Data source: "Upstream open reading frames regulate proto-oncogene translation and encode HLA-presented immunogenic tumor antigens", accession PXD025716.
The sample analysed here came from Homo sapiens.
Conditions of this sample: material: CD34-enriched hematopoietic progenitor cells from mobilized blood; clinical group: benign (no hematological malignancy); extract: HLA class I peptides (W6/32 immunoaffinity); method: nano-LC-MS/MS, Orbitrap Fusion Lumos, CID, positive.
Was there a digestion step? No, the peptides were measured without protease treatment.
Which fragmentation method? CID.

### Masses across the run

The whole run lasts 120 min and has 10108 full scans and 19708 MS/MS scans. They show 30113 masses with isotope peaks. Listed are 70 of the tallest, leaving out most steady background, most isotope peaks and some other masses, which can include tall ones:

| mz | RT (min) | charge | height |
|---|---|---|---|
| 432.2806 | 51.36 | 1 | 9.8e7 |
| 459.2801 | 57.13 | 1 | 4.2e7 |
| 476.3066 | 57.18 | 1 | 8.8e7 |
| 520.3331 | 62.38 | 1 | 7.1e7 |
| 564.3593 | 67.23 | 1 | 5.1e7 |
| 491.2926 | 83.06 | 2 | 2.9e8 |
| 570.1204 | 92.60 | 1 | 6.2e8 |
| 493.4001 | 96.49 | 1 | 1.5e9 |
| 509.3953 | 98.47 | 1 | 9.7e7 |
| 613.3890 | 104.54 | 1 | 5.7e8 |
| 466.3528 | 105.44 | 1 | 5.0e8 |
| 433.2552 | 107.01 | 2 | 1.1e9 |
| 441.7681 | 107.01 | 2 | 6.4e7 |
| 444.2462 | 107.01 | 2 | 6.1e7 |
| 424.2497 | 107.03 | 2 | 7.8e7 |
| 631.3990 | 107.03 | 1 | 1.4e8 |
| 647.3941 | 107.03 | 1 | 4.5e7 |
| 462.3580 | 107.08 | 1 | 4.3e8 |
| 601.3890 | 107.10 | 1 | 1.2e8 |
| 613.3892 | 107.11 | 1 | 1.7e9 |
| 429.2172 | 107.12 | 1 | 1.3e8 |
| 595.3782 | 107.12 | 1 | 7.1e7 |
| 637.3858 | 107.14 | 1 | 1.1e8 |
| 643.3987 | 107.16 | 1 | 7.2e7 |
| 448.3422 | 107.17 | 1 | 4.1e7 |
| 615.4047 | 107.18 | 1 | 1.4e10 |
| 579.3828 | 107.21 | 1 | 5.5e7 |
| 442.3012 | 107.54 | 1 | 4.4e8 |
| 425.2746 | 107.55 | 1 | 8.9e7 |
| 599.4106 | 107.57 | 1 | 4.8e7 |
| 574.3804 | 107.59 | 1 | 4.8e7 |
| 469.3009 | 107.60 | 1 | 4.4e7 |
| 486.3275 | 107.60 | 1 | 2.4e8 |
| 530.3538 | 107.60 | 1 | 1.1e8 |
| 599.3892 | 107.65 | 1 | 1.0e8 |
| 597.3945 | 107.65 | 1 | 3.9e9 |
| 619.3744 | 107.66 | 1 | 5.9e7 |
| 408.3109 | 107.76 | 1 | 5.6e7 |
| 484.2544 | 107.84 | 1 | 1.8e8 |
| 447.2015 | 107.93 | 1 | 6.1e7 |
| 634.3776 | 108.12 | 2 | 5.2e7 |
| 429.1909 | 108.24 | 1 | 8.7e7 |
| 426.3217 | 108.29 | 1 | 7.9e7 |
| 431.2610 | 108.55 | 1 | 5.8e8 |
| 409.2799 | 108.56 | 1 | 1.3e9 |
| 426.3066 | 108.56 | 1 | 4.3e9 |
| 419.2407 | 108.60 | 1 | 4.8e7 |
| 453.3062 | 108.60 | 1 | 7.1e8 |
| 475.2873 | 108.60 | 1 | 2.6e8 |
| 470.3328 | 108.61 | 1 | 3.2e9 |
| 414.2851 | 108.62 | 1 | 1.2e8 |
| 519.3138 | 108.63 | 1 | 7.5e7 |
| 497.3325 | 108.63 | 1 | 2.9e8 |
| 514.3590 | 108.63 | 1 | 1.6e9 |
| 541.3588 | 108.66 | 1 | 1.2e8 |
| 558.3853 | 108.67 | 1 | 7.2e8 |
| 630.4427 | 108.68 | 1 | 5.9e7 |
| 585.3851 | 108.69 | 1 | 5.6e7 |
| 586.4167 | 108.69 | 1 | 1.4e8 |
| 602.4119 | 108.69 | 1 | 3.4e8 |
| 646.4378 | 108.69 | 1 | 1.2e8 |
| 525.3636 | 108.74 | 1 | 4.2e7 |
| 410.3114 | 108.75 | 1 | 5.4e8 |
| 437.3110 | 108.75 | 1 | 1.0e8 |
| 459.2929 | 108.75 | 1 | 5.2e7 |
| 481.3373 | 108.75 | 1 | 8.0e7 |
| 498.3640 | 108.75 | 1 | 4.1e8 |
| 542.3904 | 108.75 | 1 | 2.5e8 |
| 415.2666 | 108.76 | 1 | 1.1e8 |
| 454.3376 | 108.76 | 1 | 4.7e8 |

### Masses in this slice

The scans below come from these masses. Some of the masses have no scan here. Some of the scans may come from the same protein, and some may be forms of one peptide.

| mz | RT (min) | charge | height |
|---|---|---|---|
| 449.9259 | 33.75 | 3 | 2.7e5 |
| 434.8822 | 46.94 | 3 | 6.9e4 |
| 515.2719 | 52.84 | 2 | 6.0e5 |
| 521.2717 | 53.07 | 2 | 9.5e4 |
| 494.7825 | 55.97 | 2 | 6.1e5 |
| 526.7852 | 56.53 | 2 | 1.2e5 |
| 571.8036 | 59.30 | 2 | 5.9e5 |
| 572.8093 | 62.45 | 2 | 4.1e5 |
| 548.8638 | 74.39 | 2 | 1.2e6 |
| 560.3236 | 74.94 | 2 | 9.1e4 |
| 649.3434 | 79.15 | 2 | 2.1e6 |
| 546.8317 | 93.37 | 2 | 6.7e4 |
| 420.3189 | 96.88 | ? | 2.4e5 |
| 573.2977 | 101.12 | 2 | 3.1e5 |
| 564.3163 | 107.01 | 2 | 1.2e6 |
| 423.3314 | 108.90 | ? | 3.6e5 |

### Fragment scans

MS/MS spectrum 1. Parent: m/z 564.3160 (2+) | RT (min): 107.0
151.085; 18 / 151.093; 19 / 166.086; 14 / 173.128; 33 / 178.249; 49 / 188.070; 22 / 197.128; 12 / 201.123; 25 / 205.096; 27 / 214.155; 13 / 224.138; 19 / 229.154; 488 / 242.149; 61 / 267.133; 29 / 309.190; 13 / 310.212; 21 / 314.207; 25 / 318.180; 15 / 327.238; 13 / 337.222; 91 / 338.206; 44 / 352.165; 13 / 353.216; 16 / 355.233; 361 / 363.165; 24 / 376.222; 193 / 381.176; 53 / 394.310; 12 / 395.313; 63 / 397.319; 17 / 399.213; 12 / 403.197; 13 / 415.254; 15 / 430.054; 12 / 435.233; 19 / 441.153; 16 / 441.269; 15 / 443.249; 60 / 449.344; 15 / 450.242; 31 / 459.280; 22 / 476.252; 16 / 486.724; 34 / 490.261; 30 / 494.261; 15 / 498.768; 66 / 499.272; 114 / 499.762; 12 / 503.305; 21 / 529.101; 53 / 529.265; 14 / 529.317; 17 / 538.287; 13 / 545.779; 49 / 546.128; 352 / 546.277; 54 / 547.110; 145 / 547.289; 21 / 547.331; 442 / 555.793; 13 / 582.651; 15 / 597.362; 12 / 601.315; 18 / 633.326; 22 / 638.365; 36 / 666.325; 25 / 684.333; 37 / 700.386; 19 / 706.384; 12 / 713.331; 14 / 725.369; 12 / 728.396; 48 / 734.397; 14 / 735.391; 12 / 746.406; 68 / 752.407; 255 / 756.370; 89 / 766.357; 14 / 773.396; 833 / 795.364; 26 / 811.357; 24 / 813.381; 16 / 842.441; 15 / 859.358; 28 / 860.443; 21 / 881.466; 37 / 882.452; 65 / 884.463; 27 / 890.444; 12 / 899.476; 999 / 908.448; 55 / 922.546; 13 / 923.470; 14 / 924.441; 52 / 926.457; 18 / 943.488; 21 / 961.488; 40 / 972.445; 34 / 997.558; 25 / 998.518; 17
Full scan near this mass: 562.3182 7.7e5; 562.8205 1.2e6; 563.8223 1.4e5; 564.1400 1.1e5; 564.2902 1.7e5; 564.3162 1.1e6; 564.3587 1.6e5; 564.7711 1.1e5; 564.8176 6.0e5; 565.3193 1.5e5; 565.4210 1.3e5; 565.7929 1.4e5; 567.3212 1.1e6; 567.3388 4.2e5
Proposed peptide: QIIPWNFPL (0.99)
Ions assigned: 899.48 is b7+, 773.40 is y6+, 229.15 is y2+, 355.23 is b3+, 752.41 is b6+, 376.22 is y3+, 337.22 is b3-H2O+, 756.37 is y6-NH3+, 882.45 is b7-NH3+, 242.15 is b2+, 338.21 is b3-NH3+, 881.47 is b7-H2O+, 638.37 is b5+, 490.26 is y4+, 224.14 is b2-H2O+, 734.40 is b6-H2O+, 214.16 is a2+, 327.24 is a3+

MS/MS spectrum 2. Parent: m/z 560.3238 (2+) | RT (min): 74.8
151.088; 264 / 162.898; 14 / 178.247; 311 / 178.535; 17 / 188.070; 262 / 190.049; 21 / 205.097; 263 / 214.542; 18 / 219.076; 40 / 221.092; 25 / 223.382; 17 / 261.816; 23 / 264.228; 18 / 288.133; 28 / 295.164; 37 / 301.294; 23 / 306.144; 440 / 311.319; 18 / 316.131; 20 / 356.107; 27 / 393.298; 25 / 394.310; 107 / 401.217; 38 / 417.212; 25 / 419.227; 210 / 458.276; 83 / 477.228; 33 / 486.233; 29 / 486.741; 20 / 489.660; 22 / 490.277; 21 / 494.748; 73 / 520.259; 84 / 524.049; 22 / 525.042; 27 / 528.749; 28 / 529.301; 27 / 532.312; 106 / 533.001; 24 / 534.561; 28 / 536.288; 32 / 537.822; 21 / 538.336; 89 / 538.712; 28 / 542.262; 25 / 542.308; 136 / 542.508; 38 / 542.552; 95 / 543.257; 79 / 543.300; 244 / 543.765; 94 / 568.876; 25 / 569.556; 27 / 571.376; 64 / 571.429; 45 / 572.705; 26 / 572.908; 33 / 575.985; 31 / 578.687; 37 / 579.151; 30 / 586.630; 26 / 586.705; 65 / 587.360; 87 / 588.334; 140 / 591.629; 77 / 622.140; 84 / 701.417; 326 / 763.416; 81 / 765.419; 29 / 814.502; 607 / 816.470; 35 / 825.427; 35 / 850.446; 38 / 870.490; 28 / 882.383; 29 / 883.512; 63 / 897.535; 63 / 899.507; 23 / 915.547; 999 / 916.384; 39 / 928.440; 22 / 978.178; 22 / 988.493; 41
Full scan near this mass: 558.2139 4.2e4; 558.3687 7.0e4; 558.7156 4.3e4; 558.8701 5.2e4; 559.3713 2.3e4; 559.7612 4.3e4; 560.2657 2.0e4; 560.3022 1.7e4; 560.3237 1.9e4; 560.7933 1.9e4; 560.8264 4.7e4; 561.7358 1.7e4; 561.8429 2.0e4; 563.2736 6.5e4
Proposed peptide: KSSATLLLTW (0.90)
Ions assigned: 915.55 is b9+, 814.50 is b8+, 306.14 is y2+, 701.42 is b7+, 205.10 is y1+, 419.23 is y3+, 588.33 is b6+, 532.31 is y4+, 458.28 is b9++, 897.54 is b9-H2O+, 401.22 is y3-H2O+, 288.13 is y2-H2O+

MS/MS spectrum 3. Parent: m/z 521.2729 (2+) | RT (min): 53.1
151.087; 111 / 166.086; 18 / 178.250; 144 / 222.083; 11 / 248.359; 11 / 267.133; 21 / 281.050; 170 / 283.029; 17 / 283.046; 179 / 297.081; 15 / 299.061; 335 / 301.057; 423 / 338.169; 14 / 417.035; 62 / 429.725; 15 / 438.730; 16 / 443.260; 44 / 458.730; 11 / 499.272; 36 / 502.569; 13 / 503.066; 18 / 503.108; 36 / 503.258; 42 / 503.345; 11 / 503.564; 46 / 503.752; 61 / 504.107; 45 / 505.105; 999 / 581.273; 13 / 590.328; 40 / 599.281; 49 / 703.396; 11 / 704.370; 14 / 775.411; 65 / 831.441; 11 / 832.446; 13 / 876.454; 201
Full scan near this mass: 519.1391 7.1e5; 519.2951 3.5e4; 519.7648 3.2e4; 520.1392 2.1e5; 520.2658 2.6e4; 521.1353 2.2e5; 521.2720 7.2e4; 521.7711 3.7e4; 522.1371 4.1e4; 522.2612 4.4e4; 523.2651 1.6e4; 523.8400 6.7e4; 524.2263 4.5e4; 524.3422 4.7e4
Proposed peptide: KTNVFNATF (0.99)
Ions assigned: 876.45 is b8+, 775.41 is b7+, 599.28 is y5+, 443.26 is b4+, 590.33 is b5+, 267.13 is y2+, 166.09 is y1+, 438.73 is b8++, 429.73 is b8-H2O++, 704.37 is b6+, 338.17 is y3+, 581.27 is y5-H2O+

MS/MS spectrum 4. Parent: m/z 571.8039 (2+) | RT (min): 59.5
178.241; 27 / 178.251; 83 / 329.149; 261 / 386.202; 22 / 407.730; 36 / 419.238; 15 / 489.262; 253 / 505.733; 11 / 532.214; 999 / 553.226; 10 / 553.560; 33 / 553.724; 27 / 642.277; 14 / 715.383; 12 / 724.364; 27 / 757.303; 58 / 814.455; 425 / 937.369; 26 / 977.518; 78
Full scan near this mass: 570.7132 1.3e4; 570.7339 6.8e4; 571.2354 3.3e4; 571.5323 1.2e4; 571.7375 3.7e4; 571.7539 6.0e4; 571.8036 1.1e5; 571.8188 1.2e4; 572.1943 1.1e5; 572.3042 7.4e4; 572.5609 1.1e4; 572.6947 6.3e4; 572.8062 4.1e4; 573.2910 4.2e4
Proposed peptide: RVYPQAVYF (0.99)
Ions assigned: 814.46 is b7+, 329.15 is y2+, 489.26 is b8++, 977.52 is b8+, 407.73 is b7++, 724.36 is y6+, 419.24 is b3+, 715.38 is b6+

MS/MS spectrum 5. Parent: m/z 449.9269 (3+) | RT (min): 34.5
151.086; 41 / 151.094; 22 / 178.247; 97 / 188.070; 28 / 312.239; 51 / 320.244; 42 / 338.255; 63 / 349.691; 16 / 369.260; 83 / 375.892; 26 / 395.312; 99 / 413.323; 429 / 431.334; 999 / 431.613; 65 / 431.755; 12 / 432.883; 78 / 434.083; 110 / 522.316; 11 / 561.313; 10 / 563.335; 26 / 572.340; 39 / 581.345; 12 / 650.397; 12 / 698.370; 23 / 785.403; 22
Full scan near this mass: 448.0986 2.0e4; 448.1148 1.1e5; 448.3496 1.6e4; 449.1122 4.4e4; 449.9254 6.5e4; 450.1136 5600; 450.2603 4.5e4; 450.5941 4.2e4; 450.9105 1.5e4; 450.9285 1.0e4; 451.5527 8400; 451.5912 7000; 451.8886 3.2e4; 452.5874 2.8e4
Proposed peptide: RVLPPSHRVTW (0.90)
Ions assigned: 369.26 is b3+, 572.34 is b10++, 563.34 is b10-H2O++, 698.37 is y5+, 785.40 is y6+, 349.69 is y5++, 650.40 is b6+, 561.31 is y4+

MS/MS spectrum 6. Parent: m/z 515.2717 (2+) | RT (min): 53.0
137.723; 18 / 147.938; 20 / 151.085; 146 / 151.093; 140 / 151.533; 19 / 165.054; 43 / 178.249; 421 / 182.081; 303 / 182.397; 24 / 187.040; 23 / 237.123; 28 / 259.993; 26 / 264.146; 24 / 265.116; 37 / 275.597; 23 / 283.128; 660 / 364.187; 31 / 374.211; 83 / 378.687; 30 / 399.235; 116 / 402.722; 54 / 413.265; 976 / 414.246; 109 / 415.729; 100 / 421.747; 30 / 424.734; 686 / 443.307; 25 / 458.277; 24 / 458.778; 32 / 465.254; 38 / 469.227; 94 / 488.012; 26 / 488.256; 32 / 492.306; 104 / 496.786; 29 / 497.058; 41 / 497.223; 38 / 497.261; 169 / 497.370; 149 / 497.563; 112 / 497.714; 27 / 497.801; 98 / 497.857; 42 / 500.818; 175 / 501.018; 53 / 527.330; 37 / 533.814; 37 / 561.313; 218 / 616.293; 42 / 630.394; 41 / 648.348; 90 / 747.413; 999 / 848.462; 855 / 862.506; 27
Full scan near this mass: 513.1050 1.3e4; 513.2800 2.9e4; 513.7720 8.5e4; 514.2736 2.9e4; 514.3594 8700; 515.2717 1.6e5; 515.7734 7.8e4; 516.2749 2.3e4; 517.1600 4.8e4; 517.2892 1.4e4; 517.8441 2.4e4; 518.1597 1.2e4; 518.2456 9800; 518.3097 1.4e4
Proposed peptide: RSAVFSVTY (0.99)
Ions assigned: 747.41 is b7+, 848.46 is b8+, 424.73 is b8++, 283.13 is y2+, 182.08 is y1+, 561.31 is b5+, 414.25 is b4+, 415.73 is b8-H2O++, 469.23 is y4+, 648.35 is b6+, 374.21 is b7++, 616.29 is y5+, 265.12 is y2-H2O+, 364.19 is y3-H2O+

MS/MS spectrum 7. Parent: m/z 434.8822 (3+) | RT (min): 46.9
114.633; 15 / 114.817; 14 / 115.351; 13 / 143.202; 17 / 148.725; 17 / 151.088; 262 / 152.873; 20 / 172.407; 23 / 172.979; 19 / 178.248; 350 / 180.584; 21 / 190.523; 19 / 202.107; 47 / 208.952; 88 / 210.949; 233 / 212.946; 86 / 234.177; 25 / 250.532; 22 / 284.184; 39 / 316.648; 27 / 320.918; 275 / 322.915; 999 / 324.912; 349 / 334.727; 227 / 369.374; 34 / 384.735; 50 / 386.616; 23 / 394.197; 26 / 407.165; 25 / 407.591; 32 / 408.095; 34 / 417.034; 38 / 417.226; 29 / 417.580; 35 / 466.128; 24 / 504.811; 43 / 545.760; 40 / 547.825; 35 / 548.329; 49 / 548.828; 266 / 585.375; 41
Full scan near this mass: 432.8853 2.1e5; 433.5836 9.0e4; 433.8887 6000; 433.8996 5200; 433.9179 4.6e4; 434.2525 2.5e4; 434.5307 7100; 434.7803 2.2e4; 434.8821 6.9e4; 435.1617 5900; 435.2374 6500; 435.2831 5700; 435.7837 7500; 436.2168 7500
Proposed peptide: not identified

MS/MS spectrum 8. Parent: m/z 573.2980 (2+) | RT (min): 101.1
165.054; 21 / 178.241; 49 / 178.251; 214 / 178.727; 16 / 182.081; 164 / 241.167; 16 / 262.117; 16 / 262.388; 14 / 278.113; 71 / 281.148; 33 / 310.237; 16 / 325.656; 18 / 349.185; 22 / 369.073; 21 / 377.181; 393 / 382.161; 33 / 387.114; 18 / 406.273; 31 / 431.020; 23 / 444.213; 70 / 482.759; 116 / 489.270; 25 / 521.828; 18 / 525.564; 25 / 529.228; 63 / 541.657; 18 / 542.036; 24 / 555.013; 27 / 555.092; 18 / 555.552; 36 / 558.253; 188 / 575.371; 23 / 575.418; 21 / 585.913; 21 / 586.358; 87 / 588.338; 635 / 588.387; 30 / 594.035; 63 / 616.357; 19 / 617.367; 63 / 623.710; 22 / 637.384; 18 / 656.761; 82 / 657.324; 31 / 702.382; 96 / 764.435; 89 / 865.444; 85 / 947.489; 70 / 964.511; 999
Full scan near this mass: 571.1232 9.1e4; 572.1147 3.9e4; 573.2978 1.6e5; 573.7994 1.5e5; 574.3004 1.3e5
Proposed peptide: FLDLVNYVY (0.99)
Ions assigned: 964.51 is b8+, 588.34 is b5+, 377.18 is internal VNY, 558.25 is y4+, 182.08 is y1+, 702.38 is b6+, 865.44 is b7+, 278.11 is internal NY, 947.49 is b8-NH3+, 444.21 is y3+, 281.15 is y2+, 657.32 is y5+, 489.27 is b4+

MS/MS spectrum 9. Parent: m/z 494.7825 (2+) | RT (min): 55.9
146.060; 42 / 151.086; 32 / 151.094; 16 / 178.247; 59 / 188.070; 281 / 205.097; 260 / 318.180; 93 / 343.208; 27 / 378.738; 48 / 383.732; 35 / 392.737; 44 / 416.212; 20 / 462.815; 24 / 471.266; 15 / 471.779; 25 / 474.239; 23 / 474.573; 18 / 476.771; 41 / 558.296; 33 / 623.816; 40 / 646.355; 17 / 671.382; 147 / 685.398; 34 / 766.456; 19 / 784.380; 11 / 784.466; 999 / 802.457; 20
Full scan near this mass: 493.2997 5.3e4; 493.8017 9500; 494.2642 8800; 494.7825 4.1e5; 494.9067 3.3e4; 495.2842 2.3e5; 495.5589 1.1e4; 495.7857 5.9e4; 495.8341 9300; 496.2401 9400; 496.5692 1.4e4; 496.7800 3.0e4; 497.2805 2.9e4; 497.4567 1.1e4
Proposed peptide: VSRAGSLLW (0.99)
Ions assigned: 784.47 is b8+, 205.10 is y1+, 671.38 is b7+, 318.18 is y2+, 392.74 is b8++, 383.73 is b8-H2O++, 558.30 is b6+, 343.21 is b3+, 802.46 is y7+, 766.46 is b8-H2O+, 646.36 is y6+, 471.27 is b5+

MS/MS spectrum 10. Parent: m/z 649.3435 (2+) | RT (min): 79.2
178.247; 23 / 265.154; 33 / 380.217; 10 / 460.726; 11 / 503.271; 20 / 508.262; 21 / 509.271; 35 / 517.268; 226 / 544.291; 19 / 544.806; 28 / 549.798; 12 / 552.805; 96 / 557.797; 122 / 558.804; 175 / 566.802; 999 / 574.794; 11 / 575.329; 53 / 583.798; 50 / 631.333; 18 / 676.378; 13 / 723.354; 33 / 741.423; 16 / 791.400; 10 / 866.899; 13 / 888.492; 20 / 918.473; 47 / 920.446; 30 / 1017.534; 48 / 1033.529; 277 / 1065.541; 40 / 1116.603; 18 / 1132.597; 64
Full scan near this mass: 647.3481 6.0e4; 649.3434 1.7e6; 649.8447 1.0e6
Proposed peptide: RTFAVTDELVF (0.99)
Ions assigned: 566.80 is b10++, 1033.53 is b9+, 517.27 is b9++, 557.80 is b10-H2O++, 1132.60 is b10+, 575.33 is b5+, 265.15 is y2+, 723.35 is y6+, 920.45 is b8+, 508.26 is b9-H2O++, 676.38 is b6+, 460.73 is b8++, 791.40 is b7+

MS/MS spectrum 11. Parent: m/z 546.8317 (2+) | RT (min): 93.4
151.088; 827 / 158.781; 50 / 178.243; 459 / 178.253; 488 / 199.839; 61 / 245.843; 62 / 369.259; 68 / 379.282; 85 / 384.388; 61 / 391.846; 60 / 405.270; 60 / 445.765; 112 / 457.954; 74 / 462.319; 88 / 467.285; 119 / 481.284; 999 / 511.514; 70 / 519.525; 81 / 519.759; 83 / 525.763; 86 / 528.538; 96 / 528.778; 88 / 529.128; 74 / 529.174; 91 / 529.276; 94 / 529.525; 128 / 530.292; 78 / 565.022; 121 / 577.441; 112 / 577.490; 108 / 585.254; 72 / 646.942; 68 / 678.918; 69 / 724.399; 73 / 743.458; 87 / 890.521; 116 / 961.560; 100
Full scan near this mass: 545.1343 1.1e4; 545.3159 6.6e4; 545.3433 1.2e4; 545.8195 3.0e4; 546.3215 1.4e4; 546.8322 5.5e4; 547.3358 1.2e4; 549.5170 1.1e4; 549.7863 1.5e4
Proposed peptide: RVLLGGFFAL (0.90)
Ions assigned: 481.28 is b9++, 890.52 is b8+, 445.77 is b8++, 961.56 is b9+, 743.46 is b7+, 724.40 is y7+, 369.26 is b3+

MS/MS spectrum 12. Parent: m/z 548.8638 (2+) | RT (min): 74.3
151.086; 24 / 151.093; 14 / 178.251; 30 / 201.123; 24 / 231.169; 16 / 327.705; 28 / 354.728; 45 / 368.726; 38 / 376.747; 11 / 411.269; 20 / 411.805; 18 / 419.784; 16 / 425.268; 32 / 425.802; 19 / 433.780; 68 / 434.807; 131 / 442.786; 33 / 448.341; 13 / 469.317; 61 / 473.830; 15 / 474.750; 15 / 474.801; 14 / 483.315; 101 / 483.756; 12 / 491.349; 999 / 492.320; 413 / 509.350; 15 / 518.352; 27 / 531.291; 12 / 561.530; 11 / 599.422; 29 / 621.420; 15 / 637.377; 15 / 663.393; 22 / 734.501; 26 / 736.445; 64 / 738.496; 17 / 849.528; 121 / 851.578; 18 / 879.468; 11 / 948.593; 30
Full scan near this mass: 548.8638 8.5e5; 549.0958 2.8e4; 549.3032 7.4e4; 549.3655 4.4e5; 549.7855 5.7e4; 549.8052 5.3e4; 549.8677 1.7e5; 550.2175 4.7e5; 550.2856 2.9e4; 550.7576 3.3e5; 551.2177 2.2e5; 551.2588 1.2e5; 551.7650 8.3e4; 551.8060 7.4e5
Proposed peptide: DLLRRVLVL (0.60); else DILRRVLVL (0.35)
I/L variants: identical fragment masses.
Ions assigned under the best match: 491.35 is y8++, 434.81 is y7++, 849.53 is b7-NH3+, 483.32 is b8++, 433.78 is b7++, 736.45 is b6-NH3+, 368.73 is b6-NH3++, 425.27 is b7-NH3++, 948.59 is b8-NH3+, 599.42 is y5+, 327.71 is b5++, 201.12 is a2+, 851.58 is y7-NH3+, 738.50 is y6-NH3+, 231.17 is y2+, 637.38 is b5-NH3+, 474.80 is b8-NH3++

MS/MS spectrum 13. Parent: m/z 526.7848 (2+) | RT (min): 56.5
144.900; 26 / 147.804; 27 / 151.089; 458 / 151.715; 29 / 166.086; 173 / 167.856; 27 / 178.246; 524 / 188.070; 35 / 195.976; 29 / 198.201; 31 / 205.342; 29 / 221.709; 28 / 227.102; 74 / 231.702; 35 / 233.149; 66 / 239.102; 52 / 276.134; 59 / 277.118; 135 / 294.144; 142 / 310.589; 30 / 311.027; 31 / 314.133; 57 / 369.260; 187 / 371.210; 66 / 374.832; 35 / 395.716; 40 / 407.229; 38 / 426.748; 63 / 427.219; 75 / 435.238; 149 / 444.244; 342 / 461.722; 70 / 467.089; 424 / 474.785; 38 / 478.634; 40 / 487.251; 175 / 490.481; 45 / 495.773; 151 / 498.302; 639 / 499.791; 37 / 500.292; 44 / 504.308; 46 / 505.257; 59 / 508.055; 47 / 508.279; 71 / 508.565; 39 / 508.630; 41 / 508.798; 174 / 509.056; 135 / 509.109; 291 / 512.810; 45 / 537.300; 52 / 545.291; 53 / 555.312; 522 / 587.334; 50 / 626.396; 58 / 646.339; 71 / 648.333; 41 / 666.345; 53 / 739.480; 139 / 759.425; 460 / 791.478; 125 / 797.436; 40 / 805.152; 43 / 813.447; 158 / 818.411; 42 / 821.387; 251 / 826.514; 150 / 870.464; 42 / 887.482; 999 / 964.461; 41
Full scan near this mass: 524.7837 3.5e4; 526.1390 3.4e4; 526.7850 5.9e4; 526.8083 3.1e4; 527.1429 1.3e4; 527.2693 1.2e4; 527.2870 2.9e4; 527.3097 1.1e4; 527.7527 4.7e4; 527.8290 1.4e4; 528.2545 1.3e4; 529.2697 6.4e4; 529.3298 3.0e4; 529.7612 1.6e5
Proposed peptide: KSLDTTLQF (0.99)
Ions assigned: 887.48 is b8+, 759.43 is b7+, 444.24 is b4+, 166.09 is y1+, 435.24 is b8-H2O++, 294.14 is y2+, 277.12 is y2-NH3+, 427.22 is b4-NH3+, 646.34 is b6+, 508.28 is y4+, 371.21 is b7-H2O++, 276.13 is y2-H2O+, 545.29 is b5+, 870.46 is b8-NH3+, 407.23 is y3+

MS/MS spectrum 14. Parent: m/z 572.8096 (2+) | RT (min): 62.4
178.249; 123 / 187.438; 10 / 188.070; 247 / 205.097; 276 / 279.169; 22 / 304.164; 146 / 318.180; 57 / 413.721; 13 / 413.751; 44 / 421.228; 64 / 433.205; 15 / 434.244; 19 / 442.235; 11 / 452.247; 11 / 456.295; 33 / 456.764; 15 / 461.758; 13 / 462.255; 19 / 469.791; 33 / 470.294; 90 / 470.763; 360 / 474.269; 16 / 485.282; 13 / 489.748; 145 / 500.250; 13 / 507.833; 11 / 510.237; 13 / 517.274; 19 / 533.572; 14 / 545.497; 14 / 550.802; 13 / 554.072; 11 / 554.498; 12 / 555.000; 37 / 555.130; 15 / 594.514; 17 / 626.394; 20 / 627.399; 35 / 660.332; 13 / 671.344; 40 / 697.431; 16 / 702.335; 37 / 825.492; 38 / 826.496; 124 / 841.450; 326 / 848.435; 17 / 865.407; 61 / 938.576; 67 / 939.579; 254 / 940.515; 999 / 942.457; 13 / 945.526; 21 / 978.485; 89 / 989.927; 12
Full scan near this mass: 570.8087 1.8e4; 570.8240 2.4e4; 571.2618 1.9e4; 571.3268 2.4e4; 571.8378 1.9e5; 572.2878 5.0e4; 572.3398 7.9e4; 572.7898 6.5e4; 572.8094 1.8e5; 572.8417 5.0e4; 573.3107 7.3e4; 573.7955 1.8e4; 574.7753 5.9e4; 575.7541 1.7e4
Proposed peptide: RSIQADGLVW (0.90)
Ions assigned: 940.52 is b9+, 470.76 is b9++, 841.45 is b8+, 205.10 is y1+, 304.16 is y2+, 421.23 is b8++, 671.34 is b6+, 474.27 is y4+, 660.33 is y6+, 485.28 is b4+, 461.76 is b9-H2O++
Likely interfering peptide: VVARTVAQLW, 2+, precursor 571.84. Ions: 318.18 is y2+, 517.27 is y4+, 626.39 is b6+, 697.43 is b7+, 825.49 is b8+, 938.58 is b9+

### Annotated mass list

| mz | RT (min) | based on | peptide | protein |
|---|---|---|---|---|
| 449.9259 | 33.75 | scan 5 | RVLPPSHRVTW | VAV1 |
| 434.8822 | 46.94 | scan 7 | unassigned | - |
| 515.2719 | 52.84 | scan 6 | RSAVFSVTY | DOCK8 |
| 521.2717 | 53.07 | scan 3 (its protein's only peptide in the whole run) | KTNVFNATF | BECN1 (rests on one peptide) |
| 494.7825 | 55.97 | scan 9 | VSRAGSLLW | SUN2 |
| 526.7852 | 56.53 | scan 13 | KSLDTTLQF | VAV1 |
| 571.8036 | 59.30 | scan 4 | RVYPQAVYF | TRRAP |
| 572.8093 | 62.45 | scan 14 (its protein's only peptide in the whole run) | RSIQADGLVW | EEF1B2 (rests on one peptide) |
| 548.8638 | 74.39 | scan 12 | DLLRRVLVL (I or L uncertain) | PPP4R3B (or a close relative) |
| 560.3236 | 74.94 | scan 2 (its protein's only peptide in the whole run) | KSSATLLLTW | CHD3 (rests on one peptide) |
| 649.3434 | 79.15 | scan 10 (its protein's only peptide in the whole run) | RTFAVTDELVF | CCDC22 (rests on one peptide) |
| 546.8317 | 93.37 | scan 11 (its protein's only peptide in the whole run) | RVLLGGFFAL | TMEM35B (rests on one peptide) |
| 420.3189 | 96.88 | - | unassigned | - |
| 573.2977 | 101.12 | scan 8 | FLDLVNYVY | TRRAP |
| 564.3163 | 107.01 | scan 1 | QIIPWNFPL | ALDH1A1 (or a close relative) |
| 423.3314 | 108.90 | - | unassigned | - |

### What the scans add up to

- Scans 4 and 8: 2 peptides of Transformation/transcription domain-associated protein (TRRAP, Q9Y4A5). These scans cover residues 2417-2425 and 3259-3267 of its 3859 residues.
- Scans 5 and 13: 2 peptides of Proto-oncogene vav (VAV1, P15498). These scans cover residues 15-25 and 755-763 of its 845 residues.